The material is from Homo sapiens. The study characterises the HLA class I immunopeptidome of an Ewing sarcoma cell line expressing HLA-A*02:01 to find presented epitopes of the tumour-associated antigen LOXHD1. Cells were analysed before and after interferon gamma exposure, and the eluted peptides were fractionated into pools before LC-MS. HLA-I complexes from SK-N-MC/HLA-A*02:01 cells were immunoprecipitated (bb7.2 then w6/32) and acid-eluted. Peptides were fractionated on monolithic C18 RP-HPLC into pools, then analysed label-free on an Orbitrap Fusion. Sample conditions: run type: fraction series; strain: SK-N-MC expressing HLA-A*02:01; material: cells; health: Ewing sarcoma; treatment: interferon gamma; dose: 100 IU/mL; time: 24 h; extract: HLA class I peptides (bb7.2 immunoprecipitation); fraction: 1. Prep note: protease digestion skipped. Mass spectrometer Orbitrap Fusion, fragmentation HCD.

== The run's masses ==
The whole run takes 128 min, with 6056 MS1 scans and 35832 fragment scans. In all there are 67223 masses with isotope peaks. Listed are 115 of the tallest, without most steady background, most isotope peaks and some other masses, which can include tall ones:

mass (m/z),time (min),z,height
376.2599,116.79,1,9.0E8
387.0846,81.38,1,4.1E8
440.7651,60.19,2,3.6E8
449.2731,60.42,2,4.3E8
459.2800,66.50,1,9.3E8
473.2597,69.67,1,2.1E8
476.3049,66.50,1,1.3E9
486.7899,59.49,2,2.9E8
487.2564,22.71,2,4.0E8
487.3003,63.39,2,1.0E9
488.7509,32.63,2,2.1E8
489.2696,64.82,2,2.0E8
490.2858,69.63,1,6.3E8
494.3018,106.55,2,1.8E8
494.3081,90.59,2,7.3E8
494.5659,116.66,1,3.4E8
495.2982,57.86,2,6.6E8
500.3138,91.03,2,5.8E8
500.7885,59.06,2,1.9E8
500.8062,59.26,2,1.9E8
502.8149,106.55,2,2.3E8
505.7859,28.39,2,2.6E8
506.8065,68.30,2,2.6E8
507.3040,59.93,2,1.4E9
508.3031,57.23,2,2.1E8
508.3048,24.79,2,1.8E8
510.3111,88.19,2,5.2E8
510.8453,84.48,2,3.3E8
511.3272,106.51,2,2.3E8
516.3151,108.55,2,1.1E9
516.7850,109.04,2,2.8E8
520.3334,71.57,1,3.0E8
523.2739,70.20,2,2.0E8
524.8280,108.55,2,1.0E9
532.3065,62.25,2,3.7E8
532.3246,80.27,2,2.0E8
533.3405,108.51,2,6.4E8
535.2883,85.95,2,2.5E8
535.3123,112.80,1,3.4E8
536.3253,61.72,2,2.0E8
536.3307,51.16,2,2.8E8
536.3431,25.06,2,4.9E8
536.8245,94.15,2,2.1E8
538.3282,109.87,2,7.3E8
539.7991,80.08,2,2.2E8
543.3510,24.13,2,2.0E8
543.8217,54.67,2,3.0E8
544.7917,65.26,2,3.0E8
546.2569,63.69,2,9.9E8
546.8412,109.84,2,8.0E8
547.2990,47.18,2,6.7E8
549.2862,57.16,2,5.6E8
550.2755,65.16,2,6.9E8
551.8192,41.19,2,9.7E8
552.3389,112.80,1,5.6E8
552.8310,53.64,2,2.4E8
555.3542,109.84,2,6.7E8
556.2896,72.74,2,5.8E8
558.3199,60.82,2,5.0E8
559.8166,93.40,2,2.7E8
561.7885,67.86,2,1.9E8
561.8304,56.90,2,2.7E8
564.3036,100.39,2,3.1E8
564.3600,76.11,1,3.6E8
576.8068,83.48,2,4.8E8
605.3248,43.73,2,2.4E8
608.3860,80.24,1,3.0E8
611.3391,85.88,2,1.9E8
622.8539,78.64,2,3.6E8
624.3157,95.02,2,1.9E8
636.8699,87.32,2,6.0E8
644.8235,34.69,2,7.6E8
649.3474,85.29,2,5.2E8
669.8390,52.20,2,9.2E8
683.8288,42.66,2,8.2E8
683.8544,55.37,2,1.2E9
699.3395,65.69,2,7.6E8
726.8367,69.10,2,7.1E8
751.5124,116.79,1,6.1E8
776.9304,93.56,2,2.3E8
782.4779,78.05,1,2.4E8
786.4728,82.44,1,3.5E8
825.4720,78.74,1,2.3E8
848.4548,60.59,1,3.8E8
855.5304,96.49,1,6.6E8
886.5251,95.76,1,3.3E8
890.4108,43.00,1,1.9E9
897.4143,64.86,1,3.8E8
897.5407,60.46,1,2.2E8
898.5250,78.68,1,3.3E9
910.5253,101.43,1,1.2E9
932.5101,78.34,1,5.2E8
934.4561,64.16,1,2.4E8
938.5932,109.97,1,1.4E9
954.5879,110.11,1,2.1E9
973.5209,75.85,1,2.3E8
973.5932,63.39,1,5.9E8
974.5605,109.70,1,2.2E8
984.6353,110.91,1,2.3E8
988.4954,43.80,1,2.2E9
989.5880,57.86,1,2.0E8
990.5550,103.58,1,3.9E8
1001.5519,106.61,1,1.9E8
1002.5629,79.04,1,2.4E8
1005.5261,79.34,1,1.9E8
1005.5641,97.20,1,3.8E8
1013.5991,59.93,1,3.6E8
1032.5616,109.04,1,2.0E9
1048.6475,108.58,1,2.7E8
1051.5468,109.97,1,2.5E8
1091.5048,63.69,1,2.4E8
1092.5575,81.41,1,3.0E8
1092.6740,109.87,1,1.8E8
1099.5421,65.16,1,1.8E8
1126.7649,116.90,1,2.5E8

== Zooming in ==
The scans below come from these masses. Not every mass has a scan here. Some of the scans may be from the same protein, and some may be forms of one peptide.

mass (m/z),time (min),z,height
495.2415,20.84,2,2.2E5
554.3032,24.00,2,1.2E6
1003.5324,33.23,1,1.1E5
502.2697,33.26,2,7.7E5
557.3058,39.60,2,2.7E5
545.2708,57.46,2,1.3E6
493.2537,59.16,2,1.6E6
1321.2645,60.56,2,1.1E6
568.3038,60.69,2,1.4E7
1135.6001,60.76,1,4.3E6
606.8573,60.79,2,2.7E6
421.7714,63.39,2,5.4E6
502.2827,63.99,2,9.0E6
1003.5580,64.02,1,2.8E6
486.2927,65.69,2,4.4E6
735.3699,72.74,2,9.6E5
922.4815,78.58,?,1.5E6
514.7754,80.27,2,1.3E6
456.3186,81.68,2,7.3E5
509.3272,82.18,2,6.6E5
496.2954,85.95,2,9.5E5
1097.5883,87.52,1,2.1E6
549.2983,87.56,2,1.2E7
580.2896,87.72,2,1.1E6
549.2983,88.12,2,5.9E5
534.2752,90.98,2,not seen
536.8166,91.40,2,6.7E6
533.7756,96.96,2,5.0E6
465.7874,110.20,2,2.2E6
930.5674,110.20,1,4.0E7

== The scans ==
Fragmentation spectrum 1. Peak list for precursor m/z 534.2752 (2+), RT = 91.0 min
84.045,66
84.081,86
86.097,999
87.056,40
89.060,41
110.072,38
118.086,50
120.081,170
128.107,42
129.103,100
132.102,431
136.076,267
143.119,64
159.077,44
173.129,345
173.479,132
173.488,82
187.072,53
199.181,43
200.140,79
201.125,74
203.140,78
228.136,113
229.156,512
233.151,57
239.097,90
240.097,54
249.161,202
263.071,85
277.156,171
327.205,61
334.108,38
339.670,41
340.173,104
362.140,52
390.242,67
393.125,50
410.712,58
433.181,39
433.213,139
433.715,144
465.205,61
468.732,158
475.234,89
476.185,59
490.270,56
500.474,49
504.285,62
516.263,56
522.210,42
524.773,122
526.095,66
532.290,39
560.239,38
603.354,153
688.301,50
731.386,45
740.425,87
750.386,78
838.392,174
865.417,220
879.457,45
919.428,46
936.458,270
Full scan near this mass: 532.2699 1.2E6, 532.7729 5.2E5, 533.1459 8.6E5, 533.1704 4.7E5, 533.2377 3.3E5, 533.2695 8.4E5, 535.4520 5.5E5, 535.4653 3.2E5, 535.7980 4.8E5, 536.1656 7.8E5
Fragment ions:
mz,ion
132.102,y1
203.140,y2
465.205,y4
277.156,b2
390.242,b3
504.285,b4
603.354,b5
750.386,b6
865.417,b7
936.458,b8
919.428,b8-NH3
249.161,a2
159.077,DA-CO internal
187.072,DA internal
200.140,IN-CO internal
228.136,IN internal
263.071,M(+15.99)D internal
327.205,INV internal
334.108,M(+15.99)DA internal
362.140,VM(+15.99)D internal
433.181,VM(+15.99)DA internal
476.185,NVM(+15.99)D internal
86.097,immonium L/I
87.056,immonium N
136.076,immonium Y
Call: YLINVM(+15.99)DAL - 0.99
From: Conserved oligomeric Golgi complex subunit 7 (COG7, P83436)

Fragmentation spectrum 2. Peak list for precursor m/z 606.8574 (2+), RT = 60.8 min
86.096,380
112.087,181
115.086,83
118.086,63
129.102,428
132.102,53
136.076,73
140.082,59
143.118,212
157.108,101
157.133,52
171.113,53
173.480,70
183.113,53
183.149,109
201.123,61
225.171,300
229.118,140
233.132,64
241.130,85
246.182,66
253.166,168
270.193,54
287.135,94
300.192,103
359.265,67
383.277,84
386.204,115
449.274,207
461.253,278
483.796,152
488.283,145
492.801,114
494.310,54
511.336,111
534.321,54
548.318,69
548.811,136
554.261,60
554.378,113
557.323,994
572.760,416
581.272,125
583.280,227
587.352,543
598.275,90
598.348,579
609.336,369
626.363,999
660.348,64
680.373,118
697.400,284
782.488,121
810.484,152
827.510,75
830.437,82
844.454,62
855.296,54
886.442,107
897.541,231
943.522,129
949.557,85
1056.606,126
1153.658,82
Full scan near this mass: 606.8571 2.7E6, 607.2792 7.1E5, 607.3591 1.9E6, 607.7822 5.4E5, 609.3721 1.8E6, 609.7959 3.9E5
Fragment ions:
mz,ion
118.086,y1
587.352,y5
830.437,y7
943.522,y8
1056.606,y9
270.193,b2
383.277,b3
511.336,b4
626.363,b5
697.400,b6
810.484,b7
483.796,b8²⁺
548.318,b9²⁺
229.118,y2-H2O
386.204,y3-NH3
253.166,b2-NH3
494.310,b4-NH3
609.336,b5-NH3
680.373,b6-NH3
949.557,b8-NH3
782.488,a7
598.348,prec-NH3²⁺
86.096,immonium L/I
112.087,immonium R-NH3
Call: RLLQDAIREV - 0.99
From: Rho guanine nucleotide exchange factor 2 (ARHGEF2, Q92974)

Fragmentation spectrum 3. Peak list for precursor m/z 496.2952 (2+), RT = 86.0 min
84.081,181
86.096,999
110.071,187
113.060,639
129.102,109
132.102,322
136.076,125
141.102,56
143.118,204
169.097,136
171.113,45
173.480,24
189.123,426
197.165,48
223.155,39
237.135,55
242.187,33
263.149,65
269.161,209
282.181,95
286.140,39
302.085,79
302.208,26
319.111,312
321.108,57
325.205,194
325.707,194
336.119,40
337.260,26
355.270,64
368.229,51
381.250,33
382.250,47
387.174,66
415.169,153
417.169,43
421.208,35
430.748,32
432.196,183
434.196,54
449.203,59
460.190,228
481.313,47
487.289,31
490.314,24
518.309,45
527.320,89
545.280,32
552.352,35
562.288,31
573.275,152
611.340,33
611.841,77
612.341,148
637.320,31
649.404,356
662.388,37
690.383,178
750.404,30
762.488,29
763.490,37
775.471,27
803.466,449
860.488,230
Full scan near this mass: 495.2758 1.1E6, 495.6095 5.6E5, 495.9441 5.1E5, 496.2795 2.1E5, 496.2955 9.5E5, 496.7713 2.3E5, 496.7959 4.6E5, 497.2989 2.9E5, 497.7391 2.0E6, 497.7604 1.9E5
Fragment ions:
mz,ion
132.102,y1
189.123,y2
302.208,y3
637.320,y6
750.404,y7
242.187,b2
355.270,b3
527.320,b5
690.383,b6
803.466,b7
860.488,b8
430.748,b8²⁺
171.113,y2-H2O
562.288,y5-H2O
337.260,b3-H2O
662.388,a6
775.471,a7
487.289,prec-H2O²⁺
286.140,LGD internal
336.119,GDY internal
449.203,LGDY internal
84.081,immonium K-NH3
86.096,immonium L/I
136.076,immonium Y
Call: KLLGDYLGL - 0.75; else KLLGDYIGI - 0.20
These differ only by I and L, which have the same mass.
From: Pleckstrin homology domain-containing family M member 1 (PLEKHM1, Q9Y4G2) (or a close relative)

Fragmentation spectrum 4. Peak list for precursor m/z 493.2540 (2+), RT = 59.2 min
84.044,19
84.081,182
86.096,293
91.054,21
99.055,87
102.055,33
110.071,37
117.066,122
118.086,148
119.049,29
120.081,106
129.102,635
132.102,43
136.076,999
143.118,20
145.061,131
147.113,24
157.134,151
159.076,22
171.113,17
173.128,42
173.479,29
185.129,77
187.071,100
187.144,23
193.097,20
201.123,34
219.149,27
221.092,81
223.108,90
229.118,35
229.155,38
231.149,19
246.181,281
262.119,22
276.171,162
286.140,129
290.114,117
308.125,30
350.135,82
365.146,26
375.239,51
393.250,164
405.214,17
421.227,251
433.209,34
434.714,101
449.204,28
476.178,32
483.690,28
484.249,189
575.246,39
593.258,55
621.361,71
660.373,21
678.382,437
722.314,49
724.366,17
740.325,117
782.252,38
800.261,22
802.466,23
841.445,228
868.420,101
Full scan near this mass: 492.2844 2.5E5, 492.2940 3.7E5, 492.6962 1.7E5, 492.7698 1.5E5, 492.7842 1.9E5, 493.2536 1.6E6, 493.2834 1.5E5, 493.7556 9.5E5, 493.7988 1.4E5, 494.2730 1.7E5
Fragment ions:
mz,ion
118.086,y1
246.181,y2
393.250,y3
621.361,y5
678.382,y6
841.445,y7
421.227,y7²⁺
145.061,b2
308.125,b3
365.146,b4
593.258,b6
740.325,b7
868.420,b8
434.714,b8²⁺
229.155,y2-NH3
375.239,y3-H2O
660.373,y6-H2O
290.114,b3-H2O
476.178,b5-H2O
575.246,b6-H2O
722.314,b7-H2O
117.066,a2
484.249,prec-H2O²⁺
159.076,GE-CO internal
187.071,GE internal
193.097,YG-CO internal
201.123,EV-CO internal
221.092,YG internal
229.118,EV internal
276.171,FK internal
286.140,GEV internal
350.135,YGE internal
433.209,GEVF internal
449.204,YGEV internal
84.044,immonium E-H2O
84.081,immonium K-NH3
102.055,immonium E
120.081,immonium F
136.076,immonium Y
Call: GSYGEVFKV - 0.99
From: Membrane-associated tyrosine- and threonine-specific cdc2-inhibitory kinase (PKMYT1, Q99640)

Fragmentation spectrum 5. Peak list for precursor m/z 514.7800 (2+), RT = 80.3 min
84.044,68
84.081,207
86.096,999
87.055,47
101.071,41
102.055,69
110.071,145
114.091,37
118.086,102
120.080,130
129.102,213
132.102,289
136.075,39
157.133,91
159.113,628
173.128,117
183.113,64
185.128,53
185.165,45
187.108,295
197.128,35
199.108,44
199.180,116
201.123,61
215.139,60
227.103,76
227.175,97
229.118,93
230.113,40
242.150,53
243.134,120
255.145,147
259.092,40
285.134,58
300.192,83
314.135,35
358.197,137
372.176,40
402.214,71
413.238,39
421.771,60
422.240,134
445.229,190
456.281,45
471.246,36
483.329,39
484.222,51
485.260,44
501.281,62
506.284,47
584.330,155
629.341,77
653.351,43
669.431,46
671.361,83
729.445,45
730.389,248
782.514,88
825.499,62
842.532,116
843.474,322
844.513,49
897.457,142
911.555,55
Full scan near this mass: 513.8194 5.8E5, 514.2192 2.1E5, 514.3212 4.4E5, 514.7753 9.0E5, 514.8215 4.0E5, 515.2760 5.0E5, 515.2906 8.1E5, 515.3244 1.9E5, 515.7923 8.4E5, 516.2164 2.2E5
Fragment ions:
mz,ion
132.102,y1
358.197,y3
445.229,y4
227.175,b2
485.260,b4
584.330,b5
671.361,b6
897.457,b8
114.091,y1-H2O
243.134,y2-H2O
653.351,b6-H2O
199.180,a2
314.135,SPE internal
372.176,LEE internal
471.246,LEEV internal
84.044,immonium E-H2O
86.096,immonium L/I
102.055,immonium E
Call: LLEEVSPEL - 0.98
From: Prosaposin (PSAP, P07602)
Probable second peptide in the scan: SVITQVFHV (2+, m/z 515.29): y1 118.086, b2 187.108, y2 255.145, b3 300.192, y3 402.214, y4 501.281, y5 629.341, y6 730.389, y7 843.474

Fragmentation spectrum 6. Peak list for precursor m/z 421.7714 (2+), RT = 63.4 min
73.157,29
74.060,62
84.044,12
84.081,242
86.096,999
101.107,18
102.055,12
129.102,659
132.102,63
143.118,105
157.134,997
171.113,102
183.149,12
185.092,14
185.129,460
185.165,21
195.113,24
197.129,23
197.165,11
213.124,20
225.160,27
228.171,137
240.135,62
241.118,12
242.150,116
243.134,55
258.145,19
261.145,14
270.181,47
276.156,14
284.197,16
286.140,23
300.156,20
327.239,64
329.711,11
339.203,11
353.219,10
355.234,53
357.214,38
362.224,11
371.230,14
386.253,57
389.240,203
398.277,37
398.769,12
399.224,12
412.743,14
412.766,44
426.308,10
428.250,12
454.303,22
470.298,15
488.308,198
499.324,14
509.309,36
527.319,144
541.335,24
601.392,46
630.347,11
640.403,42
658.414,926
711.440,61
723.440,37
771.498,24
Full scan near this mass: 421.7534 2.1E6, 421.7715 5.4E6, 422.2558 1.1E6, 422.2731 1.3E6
Fragment ions:
mz,ion
132.102,y1
261.145,y2
389.240,y3
488.308,y4
601.392,y5
658.414,y6
329.711,y6²⁺
771.498,y7
386.253,y7²⁺
185.129,b2
242.150,b3
355.234,b4
454.303,b5
711.440,b7
243.134,y2-H2O
371.230,y3-H2O
470.298,y4-H2O
640.403,y6-H2O
157.134,a2
327.239,a4
426.308,a5
412.766,prec-H2O²⁺
143.118,LG-CO internal
171.113,LG internal
228.171,VK internal
240.135,KE-H2O internal
258.145,KE internal
270.181,GLV internal
284.197,LGL internal
339.203,VKE-H2O internal
357.214,VKE internal
398.277,GLVK internal
84.044,immonium E-H2O
84.081,immonium K-NH3
86.096,immonium L/I
101.107,immonium K
102.055,immonium E
Call: ALGLVKEL - 0.98
From: Rho guanine nucleotide exchange factor 2 (ARHGEF2, Q92974)

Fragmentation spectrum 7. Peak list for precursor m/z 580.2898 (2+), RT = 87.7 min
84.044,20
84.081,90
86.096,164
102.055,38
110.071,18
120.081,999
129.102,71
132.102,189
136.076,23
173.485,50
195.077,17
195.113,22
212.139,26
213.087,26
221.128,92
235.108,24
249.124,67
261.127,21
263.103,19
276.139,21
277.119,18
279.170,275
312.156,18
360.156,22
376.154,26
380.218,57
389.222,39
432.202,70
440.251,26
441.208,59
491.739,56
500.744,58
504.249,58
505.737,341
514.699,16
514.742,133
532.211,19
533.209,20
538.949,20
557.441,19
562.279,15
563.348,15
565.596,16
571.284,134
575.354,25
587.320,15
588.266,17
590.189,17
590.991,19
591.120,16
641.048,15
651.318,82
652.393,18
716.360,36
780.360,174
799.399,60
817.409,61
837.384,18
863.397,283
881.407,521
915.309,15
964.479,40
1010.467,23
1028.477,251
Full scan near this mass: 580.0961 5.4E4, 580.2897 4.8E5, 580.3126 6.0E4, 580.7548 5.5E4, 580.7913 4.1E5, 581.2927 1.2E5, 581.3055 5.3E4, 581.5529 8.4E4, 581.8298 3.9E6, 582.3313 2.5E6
Fragment ions:
mz,ion
132.102,y1
279.170,y2
380.218,y3
276.139,b2
389.222,b3
504.249,b4
651.318,b5
780.360,b6
881.407,b7
441.208,b7²⁺
1028.477,b8
514.742,b8²⁺
212.139,b2-CH4SO
440.251,b4-CH4SO
587.320,b5-CH4SO
716.360,b6-CH4SO
817.409,b7-CH4SO
863.397,b7-H2O
432.202,b7-H2O²⁺
964.479,b8-CH4SO
1010.467,b8-H2O
505.737,b8-H2O²⁺
571.284,prec-H2O²⁺
221.128,TF-CO internal
235.108,DF-CO internal
249.124,TF internal
261.127,M(+15.99)L internal
263.103,DF internal
277.119,FE internal
376.154,M(+15.99)LD internal
84.044,immonium E-H2O
84.081,immonium K-NH3
86.096,immonium L/I
102.055,immonium E
120.081,immonium F
Call: KM(+15.99)LDFETFL - 0.99
From: Myosin light chain 4 (MYL4, P12829)

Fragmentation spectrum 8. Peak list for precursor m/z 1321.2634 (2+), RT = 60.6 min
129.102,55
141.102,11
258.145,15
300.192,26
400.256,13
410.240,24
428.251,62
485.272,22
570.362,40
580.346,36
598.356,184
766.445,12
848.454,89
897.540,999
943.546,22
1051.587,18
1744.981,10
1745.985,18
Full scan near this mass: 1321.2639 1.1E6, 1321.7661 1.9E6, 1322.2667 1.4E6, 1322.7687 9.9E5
Fragment ions: no ion series assigned
Call: no confident match

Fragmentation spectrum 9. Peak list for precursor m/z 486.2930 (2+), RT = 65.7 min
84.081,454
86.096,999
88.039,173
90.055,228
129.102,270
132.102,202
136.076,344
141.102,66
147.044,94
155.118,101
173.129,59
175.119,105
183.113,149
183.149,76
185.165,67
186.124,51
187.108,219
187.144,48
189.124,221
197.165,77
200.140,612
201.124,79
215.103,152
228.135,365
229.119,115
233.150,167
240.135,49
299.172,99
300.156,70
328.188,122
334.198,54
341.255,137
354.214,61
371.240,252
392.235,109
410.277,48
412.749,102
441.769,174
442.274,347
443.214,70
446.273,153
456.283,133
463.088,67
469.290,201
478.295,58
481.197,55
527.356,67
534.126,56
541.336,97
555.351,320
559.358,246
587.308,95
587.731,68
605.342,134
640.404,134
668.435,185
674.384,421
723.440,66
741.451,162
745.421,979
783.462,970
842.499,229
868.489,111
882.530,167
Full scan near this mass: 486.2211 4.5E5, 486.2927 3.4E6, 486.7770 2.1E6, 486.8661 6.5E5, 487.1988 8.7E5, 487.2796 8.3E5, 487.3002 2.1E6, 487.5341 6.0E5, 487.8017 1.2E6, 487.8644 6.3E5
Fragment ions:
mz,ion
90.055,y1
189.124,y2
341.255,b3
456.283,b4
555.351,b5
668.435,b6
783.462,b7
392.235,b7²⁺
882.530,b8
441.769,b8²⁺
527.356,a5
328.188,VID internal
443.214,DVID internal
84.081,immonium K-NH3
86.096,immonium L/I
88.039,immonium D
Call: KVIDVIDVA - 0.99
From: Lysine-specific demethylase 7A (KDM7A, Q6ZMT4)
Probable second peptide in the scan: NLADLTRAV (2+, m/z 486.78): b2 228.135, b3 299.172, y4 446.273, y5 559.358, y6 674.384, y7 745.421

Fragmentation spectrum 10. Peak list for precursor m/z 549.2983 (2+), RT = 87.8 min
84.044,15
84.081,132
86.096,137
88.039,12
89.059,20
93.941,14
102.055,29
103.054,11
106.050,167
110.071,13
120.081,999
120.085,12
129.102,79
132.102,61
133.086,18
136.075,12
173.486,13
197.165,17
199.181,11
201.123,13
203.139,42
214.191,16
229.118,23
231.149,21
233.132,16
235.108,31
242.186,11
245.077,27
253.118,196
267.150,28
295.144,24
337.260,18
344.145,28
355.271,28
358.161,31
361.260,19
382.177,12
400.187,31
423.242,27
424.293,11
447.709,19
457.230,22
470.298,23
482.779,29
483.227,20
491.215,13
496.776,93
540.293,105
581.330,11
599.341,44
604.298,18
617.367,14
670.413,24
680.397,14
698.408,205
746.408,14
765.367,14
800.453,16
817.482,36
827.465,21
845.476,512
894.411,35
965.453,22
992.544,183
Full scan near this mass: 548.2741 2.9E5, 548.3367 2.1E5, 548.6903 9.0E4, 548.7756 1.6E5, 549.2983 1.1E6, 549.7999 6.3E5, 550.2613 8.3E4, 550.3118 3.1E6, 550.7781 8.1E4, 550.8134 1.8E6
Fragment ions:
mz,ion
106.050,y1
253.118,y2
400.187,y3
242.186,b2
355.271,b3
470.298,b4
599.341,b5
698.408,b6
845.476,b7
423.242,b7²⁺
992.544,b8
496.776,b8²⁺
88.039,y1-H2O
235.108,y2-H2O
382.177,y3-H2O
337.260,b3-H2O
581.330,b5-H2O
680.397,b6-H2O
827.465,b7-H2O
214.191,a2
670.413,a6
817.482,a7
540.293,prec-H2O²⁺
201.123,LD-CO internal
229.118,LD internal
245.077,DE internal
267.150,FF-CO internal
295.144,FF internal
344.145,DEV internal
358.161,LDE internal
457.230,LDEV internal
491.215,DEVF internal
84.044,immonium E-H2O
84.081,immonium K-NH3
86.096,immonium L/I
102.055,immonium E
120.081,immonium F
Call: KLLDEVFFS - 0.99
From: Proteasome subunit alpha type-4 (PSMA4, P25789)

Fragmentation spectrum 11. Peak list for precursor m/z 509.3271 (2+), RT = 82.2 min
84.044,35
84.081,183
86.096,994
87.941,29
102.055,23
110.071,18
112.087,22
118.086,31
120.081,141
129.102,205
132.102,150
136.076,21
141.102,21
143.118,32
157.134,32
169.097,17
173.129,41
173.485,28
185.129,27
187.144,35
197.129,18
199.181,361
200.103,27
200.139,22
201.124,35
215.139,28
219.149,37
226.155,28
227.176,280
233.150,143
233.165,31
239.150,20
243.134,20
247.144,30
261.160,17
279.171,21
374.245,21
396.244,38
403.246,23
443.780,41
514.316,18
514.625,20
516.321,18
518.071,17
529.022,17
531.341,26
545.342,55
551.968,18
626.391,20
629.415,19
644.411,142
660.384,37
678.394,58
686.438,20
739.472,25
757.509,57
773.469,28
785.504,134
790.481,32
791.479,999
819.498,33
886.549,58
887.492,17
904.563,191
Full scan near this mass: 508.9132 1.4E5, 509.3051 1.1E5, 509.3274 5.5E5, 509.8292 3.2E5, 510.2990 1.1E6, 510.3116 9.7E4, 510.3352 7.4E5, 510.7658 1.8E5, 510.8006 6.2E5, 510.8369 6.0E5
Fragment ions:
mz,ion
132.102,y1
233.150,y2
545.342,y5
644.411,y6
791.479,y7
396.244,y7²⁺
904.563,y8
227.176,b2
374.245,b3
629.415,b5
686.438,b6
785.504,b7
886.549,b8
443.780,b8²⁺
215.139,y2-H2O
773.469,y7-H2O
199.181,a2
757.509,a7
173.129,VT-CO internal
201.124,VT internal
219.149,FV-CO internal
233.165,LF-CO internal
247.144,FV internal
261.160,LF internal
403.246,FVR internal
86.096,immonium L/I
112.087,immonium R-NH3
120.081,immonium F
Call: ILFVRGVTL - 0.99
From: Sodium- and chloride-dependent glycine transporter 1 (SLC6A9, P48067)

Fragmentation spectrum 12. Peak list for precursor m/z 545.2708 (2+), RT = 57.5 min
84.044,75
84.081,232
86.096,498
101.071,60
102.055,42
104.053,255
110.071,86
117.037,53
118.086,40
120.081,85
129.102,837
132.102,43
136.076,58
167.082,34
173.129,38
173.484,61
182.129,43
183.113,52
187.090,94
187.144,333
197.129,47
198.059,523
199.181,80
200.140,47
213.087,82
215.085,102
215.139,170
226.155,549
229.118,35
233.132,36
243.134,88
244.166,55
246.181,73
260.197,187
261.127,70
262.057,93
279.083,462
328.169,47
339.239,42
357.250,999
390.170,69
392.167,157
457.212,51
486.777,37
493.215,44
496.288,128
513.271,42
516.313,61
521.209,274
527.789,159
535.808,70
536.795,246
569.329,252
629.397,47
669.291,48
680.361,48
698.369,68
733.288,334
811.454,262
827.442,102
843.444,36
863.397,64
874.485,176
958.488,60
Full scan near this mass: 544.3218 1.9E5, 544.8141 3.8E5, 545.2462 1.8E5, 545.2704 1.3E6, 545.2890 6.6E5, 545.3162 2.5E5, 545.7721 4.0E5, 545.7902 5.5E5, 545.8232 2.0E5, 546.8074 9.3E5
Fragment ions:
mz,ion
132.102,y1
260.197,y2
357.250,y3
569.329,y5
698.369,y6
811.454,y7
958.488,y8
279.083,b2
392.167,b3
521.209,b4
733.288,b6
339.239,y3-H2O
680.361,y6-H2O
215.085,b2-CH4SO
328.169,b3-CH4SO
457.212,b4-CH4SO
669.291,b6-CH4SO
493.215,a4
513.271,prec-CH4SO²⁺
213.087,PD internal
215.139,LE-CO internal
226.155,PK internal
233.132,M(+15.99)L-CO internal
243.134,LE internal
261.127,M(+15.99)L internal
390.170,M(+15.99)LE internal
84.044,immonium E-H2O
84.081,immonium K-NH3
86.096,immonium L/I
102.055,immonium E
104.053,immonium M
Call: MM(+15.99)LEPDPKL - 0.90; else M(+15.99)MLEPDPKL - 0.10
Same sequence; the site is what is uncertain.
From: Membrane-associated tyrosine- and threonine-specific cdc2-inhibitory kinase (PKMYT1, Q99640)

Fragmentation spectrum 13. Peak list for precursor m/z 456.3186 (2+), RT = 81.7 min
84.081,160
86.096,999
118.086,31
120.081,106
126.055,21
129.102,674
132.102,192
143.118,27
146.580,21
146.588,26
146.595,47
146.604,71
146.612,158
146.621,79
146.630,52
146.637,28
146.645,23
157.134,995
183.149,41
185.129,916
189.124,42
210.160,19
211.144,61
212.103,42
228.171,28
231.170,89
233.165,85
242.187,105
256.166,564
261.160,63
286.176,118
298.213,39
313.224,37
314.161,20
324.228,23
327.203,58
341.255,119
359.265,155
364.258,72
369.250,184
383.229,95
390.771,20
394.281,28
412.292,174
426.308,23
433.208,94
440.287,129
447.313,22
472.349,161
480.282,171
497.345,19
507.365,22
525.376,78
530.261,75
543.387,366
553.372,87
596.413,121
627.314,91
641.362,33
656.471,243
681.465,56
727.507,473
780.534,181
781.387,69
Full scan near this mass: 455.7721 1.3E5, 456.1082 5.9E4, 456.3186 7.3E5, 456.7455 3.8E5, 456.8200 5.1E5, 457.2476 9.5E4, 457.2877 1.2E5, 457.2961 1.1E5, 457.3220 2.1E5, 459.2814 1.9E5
Fragment ions:
mz,ion
132.102,y1
231.170,y2
359.265,y3
472.349,y4
543.387,y5
656.471,y6
727.507,y7
364.258,y7²⁺
185.129,b2
256.166,b3
369.250,b4
440.287,b5
553.372,b6
681.465,b7
780.534,b8
390.771,b8²⁺
341.255,y3-H2O
157.134,a2
228.171,a3
412.292,a5
525.376,a6
447.313,prec-H2O²⁺
242.187,IK internal
298.213,LAL internal
313.224,AIK internal
426.308,LAIK internal
84.081,immonium K-NH3
86.096,immonium L/I
Call: ALALAIKVL - 0.99
From: Proteasome subunit alpha type-4 (PSMA4, P25789)

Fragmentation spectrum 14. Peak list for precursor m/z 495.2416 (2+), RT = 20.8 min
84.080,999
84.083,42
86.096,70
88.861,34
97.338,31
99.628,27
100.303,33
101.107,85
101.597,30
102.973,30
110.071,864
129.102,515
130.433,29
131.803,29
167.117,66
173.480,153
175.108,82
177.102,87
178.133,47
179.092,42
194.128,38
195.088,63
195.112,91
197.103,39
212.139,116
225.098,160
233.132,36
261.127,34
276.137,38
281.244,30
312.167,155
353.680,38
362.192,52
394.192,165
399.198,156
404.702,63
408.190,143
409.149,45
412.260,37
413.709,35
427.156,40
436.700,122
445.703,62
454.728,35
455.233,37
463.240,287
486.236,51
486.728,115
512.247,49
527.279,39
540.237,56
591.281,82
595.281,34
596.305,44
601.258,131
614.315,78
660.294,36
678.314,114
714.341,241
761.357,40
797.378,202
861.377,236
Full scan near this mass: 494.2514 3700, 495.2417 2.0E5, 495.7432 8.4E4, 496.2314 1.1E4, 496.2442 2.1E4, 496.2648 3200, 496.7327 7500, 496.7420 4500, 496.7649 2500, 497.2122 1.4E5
Fragment ions:
mz,ion
175.108,y2
312.167,y3
399.198,y4
601.258,y6
714.341,y7
861.377,y8
276.137,b2
591.281,b5
678.314,b6
408.190,b7²⁺
436.700,b8²⁺
797.378,y8-CH4SO
212.139,b2-CH4SO
527.279,b5-CH4SO
614.315,b6-CH4SO
101.107,a1
463.240,prec-CH4SO²⁺
486.236,prec-H2O²⁺
486.728,prec-NH3²⁺
427.156,SDSH internal
84.080,immonium K-NH3
86.096,immonium L/I
110.071,immonium H
Call: KM(+15.99)LSDSHGV - 0.99
From: Pleckstrin homology domain-containing family M member 1 (PLEKHM1, Q9Y4G2)

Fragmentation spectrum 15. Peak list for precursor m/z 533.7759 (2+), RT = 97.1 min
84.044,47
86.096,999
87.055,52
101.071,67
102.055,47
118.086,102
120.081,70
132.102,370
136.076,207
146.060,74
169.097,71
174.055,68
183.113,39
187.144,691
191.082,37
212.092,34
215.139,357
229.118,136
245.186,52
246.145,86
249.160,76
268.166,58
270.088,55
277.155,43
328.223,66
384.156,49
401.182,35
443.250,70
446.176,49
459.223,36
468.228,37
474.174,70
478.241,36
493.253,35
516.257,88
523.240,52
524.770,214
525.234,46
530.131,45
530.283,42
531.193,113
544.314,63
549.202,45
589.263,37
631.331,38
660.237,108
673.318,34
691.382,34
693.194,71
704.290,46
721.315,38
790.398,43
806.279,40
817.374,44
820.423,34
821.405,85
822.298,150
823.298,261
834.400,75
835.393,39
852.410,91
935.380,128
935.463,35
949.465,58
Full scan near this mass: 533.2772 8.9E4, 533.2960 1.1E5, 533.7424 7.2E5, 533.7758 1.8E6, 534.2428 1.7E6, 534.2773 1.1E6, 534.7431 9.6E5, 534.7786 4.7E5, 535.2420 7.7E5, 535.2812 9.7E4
Fragment ions:
mz,ion
118.086,y1
523.240,y4
790.398,y7
277.155,b2
544.314,b5
691.382,b6
820.423,b7
949.465,b8
229.118,y2-H2O
249.160,a2
524.770,prec-H2O²⁺
268.166,PAV internal
673.318,PAVFEE internal
84.044,immonium E-H2O
86.096,immonium L/I
102.055,immonium E
120.081,immonium F
136.076,immonium Y
Call: YLPAVFEEV - 0.95
From: Major vault protein (MVP, Q14764)

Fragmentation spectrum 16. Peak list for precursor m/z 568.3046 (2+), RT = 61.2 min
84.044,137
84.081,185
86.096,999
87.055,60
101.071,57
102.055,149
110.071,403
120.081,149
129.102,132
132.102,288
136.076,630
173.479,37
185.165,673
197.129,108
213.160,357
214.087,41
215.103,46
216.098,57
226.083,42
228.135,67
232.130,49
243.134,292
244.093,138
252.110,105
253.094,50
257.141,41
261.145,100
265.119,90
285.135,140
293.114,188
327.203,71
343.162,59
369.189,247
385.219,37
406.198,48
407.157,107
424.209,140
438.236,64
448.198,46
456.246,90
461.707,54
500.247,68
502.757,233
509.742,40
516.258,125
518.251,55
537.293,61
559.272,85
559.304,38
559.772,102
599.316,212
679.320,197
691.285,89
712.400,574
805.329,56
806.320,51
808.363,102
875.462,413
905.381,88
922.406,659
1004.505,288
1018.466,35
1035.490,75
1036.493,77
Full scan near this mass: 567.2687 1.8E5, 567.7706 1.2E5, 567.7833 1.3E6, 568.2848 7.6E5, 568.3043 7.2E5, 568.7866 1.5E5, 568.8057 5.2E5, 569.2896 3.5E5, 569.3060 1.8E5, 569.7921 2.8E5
Fragment ions:
mz,ion
132.102,y1
261.145,y2
424.209,y3
537.293,y4
385.219,b3
500.247,b4
599.316,b5
712.400,b6
875.462,b7
438.236,b7²⁺
1004.505,b8
502.757,b8²⁺
243.134,y2-H2O
406.198,y3-H2O
559.304,prec-H2O²⁺
215.103,DV internal
216.098,QD-CO internal
244.093,QD internal
265.119,YE-CO internal
293.114,YE internal
343.162,QDV internal
84.044,immonium E-H2O
84.081,immonium K-NH3
86.096,immonium L/I
101.071,immonium Q
102.055,immonium E
136.076,immonium Y
Call: KQQDVIYEL - 0.99
From: Rho guanine nucleotide exchange factor 2 (ARHGEF2, Q92974)
Probable second peptide in the scan: VLNEYFHNV (2+, m/z 567.78): b2 213.160, y2 232.130, b3 327.203, y3 369.189, b4 456.246, y4 516.258, y5 679.320, y6 808.363, y7 922.406, y8 1035.490

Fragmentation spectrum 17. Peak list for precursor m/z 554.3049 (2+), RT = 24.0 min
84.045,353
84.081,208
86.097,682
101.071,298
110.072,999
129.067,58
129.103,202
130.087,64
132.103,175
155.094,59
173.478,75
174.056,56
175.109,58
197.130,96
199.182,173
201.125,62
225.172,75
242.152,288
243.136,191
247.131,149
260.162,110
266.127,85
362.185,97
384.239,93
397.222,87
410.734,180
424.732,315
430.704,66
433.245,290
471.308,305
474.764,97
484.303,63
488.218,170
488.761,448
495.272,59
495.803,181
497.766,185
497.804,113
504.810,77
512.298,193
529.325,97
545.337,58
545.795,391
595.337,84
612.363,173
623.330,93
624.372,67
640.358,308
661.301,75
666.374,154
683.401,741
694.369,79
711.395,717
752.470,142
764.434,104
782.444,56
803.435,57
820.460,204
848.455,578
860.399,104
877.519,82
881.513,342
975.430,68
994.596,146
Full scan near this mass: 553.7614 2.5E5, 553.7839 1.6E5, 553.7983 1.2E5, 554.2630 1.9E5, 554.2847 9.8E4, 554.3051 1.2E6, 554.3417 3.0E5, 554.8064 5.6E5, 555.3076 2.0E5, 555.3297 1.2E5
Fragment ions:
mz,ion
132.103,y1
260.162,y2
397.222,y3
384.239,b3
512.298,b4
640.358,b5
711.395,b6
848.455,b7
424.732,b7²⁺
488.761,b8²⁺
242.152,y2-H2O
243.136,y2-NH3
495.272,b4-NH3
623.330,b5-NH3
694.369,b6-NH3
484.303,a4
612.363,a5
683.401,a6
820.460,a7
545.795,prec-NH3²⁺
266.127,HQ internal
84.045,immonium Q-NH3
86.097,immonium L/I
101.071,immonium Q
110.072,immonium H
Call: RLNQQAHQL - 0.95
From: Conserved oligomeric Golgi complex subunit 7 (COG7, P83436)

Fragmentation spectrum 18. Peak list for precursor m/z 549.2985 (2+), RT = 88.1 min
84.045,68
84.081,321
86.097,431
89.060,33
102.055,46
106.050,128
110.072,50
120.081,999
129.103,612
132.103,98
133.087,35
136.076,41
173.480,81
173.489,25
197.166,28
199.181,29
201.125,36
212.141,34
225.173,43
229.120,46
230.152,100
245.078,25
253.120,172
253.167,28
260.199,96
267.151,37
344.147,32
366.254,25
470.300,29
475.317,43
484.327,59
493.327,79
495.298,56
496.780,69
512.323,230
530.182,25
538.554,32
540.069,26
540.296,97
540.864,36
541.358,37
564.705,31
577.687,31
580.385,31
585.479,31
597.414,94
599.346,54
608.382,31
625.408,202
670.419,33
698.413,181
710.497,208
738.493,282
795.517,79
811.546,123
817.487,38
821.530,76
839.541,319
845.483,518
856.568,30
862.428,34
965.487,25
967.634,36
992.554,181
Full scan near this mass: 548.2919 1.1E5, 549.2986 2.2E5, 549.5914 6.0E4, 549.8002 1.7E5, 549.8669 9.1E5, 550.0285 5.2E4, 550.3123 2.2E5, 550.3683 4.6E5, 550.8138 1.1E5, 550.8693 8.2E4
Same precursor as scan 10 and at about the same time. Shared peaks include that scan's b4, b5, b6, b7, b8, b8²⁺, y1 and y2.
Fragment ions:
mz,ion
106.050,y1
253.120,y2
470.300,b4
599.346,b5
698.413,b6
845.483,b7
992.554,b8
496.780,b8²⁺
670.419,a6
817.487,a7
540.296,prec-H2O²⁺
344.147,DEV internal
84.045,immonium E-H2O
84.081,immonium K-NH3
86.097,immonium L/I
102.055,immonium E
120.081,immonium F
Call: KLLDEVFFS - 0.99
From: Proteasome subunit alpha type-4 (PSMA4, P25789)
Probable second peptide in the scan: RLLELLTKL (2+, m/z 549.87): y1 132.103, y2 260.199, b4 512.323, b5 625.408, b6 738.493, b7 839.541, b8 967.634

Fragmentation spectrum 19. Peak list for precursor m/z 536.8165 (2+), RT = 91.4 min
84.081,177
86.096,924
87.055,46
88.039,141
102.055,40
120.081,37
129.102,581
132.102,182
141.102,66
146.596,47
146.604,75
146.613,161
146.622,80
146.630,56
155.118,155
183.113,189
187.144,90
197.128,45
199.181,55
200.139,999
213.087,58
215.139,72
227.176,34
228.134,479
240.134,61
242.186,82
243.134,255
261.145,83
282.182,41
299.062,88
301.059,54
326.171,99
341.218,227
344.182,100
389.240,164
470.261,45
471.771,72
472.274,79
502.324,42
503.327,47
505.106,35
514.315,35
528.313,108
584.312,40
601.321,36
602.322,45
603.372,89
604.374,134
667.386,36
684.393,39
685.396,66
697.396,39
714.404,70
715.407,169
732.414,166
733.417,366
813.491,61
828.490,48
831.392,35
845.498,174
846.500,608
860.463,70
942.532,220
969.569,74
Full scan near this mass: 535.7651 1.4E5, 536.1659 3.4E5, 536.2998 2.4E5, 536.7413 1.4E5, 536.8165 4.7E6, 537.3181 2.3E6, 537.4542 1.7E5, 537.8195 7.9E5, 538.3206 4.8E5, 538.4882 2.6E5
Fragment ions:
mz,ion
132.102,y1
261.145,y2
389.240,y3
502.324,y4
603.372,y5
732.414,y6
845.498,y7
228.134,b2
341.218,b3
470.261,b4
684.393,b6
243.134,y2-H2O
714.404,y6-H2O
87.055,a1
200.139,a2
187.144,TL-CO internal
197.128,TL-H2O internal
199.181,LL-CO internal
215.139,TL internal
227.176,LL internal
242.186,LK internal
326.171,LET-H2O internal
344.182,LET internal
472.274,ETLK internal
84.081,immonium K-NH3
86.096,immonium L/I
102.055,immonium E
Call: NLLETLKEL - 0.99
From: Lysine-specific demethylase 7A (KDM7A, Q6ZMT4)

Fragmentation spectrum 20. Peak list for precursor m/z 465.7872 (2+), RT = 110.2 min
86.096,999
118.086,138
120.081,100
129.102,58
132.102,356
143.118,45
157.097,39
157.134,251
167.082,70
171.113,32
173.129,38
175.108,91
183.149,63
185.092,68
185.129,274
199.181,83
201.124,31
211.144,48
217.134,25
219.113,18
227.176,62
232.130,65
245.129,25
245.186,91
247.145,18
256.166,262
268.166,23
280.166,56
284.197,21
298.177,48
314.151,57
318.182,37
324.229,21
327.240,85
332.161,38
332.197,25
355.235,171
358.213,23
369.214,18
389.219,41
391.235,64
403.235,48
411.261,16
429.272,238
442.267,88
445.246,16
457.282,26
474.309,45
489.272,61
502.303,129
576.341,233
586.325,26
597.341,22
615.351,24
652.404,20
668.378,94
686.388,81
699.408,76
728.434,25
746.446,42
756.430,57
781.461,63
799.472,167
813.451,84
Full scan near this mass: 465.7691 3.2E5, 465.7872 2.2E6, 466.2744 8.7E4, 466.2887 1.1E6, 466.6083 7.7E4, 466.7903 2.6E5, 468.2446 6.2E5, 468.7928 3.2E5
Fragment ions:
mz,ion
132.102,y1
245.186,y2
429.272,y4
576.341,y5
746.446,y7
185.129,b2
256.166,b3
355.235,b4
502.303,b5
686.388,b7
799.472,b8
411.261,y4-H2O
728.434,y7-H2O
668.378,b7-H2O
781.461,b8-H2O
157.134,a2
327.240,a4
474.309,a5
143.118,AV-CO internal
157.097,PS-CO internal
167.082,PS-H2O internal
171.113,AV internal
173.129,SL-CO internal
185.092,PS internal
201.124,SL internal
217.134,FP-CO internal
245.129,FP internal
247.145,VF internal
280.166,PSL-H2O internal
284.197,LAV internal
298.177,PSL internal
314.151,FPS-H2O internal
318.182,AVF internal
332.161,FPS internal
445.246,FPSL internal
86.096,immonium L/I
120.081,immonium F
Call: ALAVFPSLL - 0.99
From: Importin subunit alpha-1 (KPNA2, P52292)
Probable second peptide in the scan: LLFDPLGGV (2+, m/z 465.77): y1 118.086, y2 175.108, b2 227.176, y3 232.130, y5 442.267, b4 489.272, b5 586.325, b6 699.408, b7 756.430, b8 813.451

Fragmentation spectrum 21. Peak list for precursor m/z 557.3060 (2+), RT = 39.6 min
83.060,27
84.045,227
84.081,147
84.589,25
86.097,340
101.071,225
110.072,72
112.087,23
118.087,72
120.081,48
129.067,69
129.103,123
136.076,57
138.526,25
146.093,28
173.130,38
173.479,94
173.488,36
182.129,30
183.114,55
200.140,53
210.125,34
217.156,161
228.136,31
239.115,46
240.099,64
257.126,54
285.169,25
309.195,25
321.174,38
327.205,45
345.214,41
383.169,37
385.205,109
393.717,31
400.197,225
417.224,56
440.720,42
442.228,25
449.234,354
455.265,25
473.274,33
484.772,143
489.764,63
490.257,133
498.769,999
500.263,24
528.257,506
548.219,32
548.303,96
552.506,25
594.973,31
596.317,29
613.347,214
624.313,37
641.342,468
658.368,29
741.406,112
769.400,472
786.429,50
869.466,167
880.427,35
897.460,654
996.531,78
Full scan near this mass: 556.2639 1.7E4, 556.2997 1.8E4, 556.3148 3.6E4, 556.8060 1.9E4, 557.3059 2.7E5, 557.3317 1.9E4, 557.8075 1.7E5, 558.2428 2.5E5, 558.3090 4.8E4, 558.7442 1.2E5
Fragment ions:
mz,ion
118.087,y1
217.156,y2
345.214,y3
473.274,y4
285.169,b2
400.197,b3
528.257,b4
641.342,b5
321.174,b5²⁺
769.400,b6
385.205,b6²⁺
897.460,b7
449.234,b7²⁺
996.531,b8
498.769,b8²⁺
327.205,y3-H2O
455.265,y4-H2O
383.169,b3-NH3
624.313,b5-NH3
880.427,b7-NH3
440.720,b7-NH3²⁺
489.764,b8-H2O²⁺
490.257,b8-NH3²⁺
500.263,a4
613.347,a5
741.406,a6
869.466,a7
548.303,prec-H2O²⁺
200.140,QV-CO internal
228.136,QV internal
257.126,QQ internal
84.045,immonium Q-NH3
86.097,immonium L/I
101.071,immonium Q
112.087,immonium R-NH3
Call: RQDQIQQVV - 0.99
From: Importin subunit alpha-1 (KPNA2, P52292)

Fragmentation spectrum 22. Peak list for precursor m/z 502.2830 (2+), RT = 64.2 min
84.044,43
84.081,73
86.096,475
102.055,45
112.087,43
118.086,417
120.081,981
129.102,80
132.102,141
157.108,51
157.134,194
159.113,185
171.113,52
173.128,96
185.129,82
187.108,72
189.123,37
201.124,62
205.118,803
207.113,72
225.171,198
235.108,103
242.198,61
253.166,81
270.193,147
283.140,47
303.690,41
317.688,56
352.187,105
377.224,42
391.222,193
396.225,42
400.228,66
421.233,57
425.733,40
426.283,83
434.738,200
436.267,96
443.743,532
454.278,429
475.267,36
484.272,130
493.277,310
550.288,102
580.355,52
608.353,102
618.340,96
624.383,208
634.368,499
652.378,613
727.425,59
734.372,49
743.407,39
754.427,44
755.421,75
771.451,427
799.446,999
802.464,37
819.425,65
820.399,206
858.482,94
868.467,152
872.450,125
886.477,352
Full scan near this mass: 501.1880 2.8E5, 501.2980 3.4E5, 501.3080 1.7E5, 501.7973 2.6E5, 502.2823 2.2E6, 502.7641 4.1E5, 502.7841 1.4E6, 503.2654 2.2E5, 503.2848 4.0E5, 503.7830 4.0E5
Fragment ions:
mz,ion
118.086,y1
205.118,y2
352.187,y3
550.288,y5
734.372,y7
270.193,b2
454.278,b4
652.378,b6
799.446,b7
400.228,b7²⁺
886.477,b8
443.743,b8²⁺
187.108,y2-H2O
253.166,b2-NH3
436.267,b4-H2O
634.368,b6-H2O
317.688,b6-H2O²⁺
391.222,b7-H2O²⁺
868.467,b8-H2O
434.738,b8-H2O²⁺
242.198,a2
426.283,a4
624.383,a6
771.451,a7
858.482,a8
493.277,prec-H2O²⁺
207.113,FS-CO internal
235.108,FS internal
86.096,immonium L/I
112.087,immonium R-NH3
120.081,immonium F
Call: RLPSPTFSV - 0.99
From: Lysine-specific demethylase 7A (KDM7A, Q6ZMT4)

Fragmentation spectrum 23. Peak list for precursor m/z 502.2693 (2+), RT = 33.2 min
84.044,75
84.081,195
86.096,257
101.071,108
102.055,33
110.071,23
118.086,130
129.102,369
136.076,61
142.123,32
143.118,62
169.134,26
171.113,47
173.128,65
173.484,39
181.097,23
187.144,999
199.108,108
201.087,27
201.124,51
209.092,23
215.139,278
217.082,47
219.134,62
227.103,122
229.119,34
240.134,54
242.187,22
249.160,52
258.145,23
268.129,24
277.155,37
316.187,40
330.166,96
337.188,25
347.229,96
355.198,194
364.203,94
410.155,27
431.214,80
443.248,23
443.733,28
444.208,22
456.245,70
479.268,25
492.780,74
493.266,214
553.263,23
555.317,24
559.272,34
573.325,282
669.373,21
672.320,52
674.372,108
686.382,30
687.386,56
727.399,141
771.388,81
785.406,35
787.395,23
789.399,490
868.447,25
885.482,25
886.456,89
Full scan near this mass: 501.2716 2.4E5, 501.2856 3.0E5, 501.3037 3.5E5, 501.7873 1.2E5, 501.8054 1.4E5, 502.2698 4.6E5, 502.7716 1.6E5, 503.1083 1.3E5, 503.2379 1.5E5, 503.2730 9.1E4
Fragment ions:
mz,ion
118.086,y1
219.134,y2
347.229,y3
573.325,y5
674.372,y6
789.399,y7
215.139,b2
330.166,b3
431.214,b4
785.406,b7
886.456,b8
443.733,b8²⁺
201.124,y2-H2O
555.317,y5-H2O
771.388,y7-H2O
868.447,b8-H2O
187.144,a2
493.266,prec-H2O²⁺
171.113,TP-CO internal
181.097,TP-H2O internal
199.108,TP internal
209.092,PE-H2O internal
217.082,DT internal
227.103,PE internal
229.119,LD internal
240.134,EK-H2O internal
258.145,EK internal
337.188,PEK-H2O internal
355.198,PEK internal
456.245,TPEK internal
84.044,immonium E-H2O
84.081,immonium K-NH3
86.096,immonium L/I
102.055,immonium E
Call: TLDTPEKTV - 0.99
From: MKI67 FHA domain-interacting nucleolar phosphoprotein (NIFK, Q9BYG3)

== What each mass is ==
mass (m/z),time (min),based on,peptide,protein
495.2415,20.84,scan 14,KM(+15.99)LSDSHGV,PLEKHM1
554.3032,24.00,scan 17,RLNQQAHQL,COG7
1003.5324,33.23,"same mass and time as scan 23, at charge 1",TLDTPEKTV,NIFK
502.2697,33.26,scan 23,TLDTPEKTV,NIFK
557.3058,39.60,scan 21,RQDQIQQVV,KPNA2
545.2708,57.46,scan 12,MM(+15.99)LEPDPKL (site uncertain),PKMYT1
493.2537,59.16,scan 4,GSYGEVFKV,PKMYT1
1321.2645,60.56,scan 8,unassigned,-
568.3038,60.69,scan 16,KQQDVIYEL,ARHGEF2
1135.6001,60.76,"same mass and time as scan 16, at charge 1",KQQDVIYEL,ARHGEF2
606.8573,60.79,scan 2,RLLQDAIREV,ARHGEF2
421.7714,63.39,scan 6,ALGLVKEL,ARHGEF2
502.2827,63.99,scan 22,RLPSPTFSV,KDM7A
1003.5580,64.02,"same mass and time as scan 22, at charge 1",RLPSPTFSV,KDM7A
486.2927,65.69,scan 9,KVIDVIDVA,KDM7A
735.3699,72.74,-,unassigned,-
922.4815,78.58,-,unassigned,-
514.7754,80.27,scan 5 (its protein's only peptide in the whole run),LLEEVSPEL,PSAP (rests on one peptide)
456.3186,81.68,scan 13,ALALAIKVL,PSMA4
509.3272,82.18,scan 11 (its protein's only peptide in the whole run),ILFVRGVTL,SLC6A9 (rests on one peptide)
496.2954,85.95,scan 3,KLLGDYLGL (I or L uncertain),PLEKHM1 (or a close relative)
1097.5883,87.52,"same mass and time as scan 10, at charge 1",KLLDEVFFS,PSMA4
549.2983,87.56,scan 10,KLLDEVFFS,PSMA4
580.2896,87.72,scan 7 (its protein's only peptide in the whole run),KM(+15.99)LDFETFL,MYL4 (rests on one peptide)
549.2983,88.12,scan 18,KLLDEVFFS,PSMA4
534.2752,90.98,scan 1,YLINVM(+15.99)DAL,COG7
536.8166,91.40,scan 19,NLLETLKEL,KDM7A
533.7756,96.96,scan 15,YLPAVFEEV,MVP
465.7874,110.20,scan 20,ALAVFPSLL,KPNA2
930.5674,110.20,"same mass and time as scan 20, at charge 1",ALAVFPSLL,KPNA2

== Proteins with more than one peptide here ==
- Scans 1 and 17: 2 peptides of Conserved oligomeric Golgi complex subunit 7 (COG7, P83436). These scans cover residues 573-581 and 717-725 of its 770 residues.
- Scans 2, 6 and 16: 3 peptides of Rho guanine nucleotide exchange factor 2 (ARHGEF2, Q92974). These scans cover residues 235-243, 418-425 and 653-662 of its 986 residues.
- Scans 3 and 14: 2 peptides of Pleckstrin homology domain-containing family M member 1 (PLEKHM1, Q9Y4G2). These scans cover residues 720-728 and 926-934 of its 1056 residues. 1 of the peptides could also come from a close relative.
- Scans 4 and 12: 2 peptides of Membrane-associated tyrosine- and threonine-specific cdc2-inhibitory kinase (PKMYT1, Q99640). These scans cover residues 119-127 and 338-346 of its 499 residues.
- Scans 9, 19 and 22: 3 peptides of Lysine-specific demethylase 7A (KDM7A, Q6ZMT4). These scans cover residues 171-179, 190-198 and 409-417 of its 941 residues.
- Scans 10, 13 and 18: 2 peptides of Proteasome subunit alpha type-4 (PSMA4, P25789). These scans cover residues 54-62 and 189-197 of its 261 residues.
- Scans 20 and 21: 2 peptides of Importin subunit alpha-1 (KPNA2, P52292). These scans cover residues 336-344 and 366-374 of its 529 residues.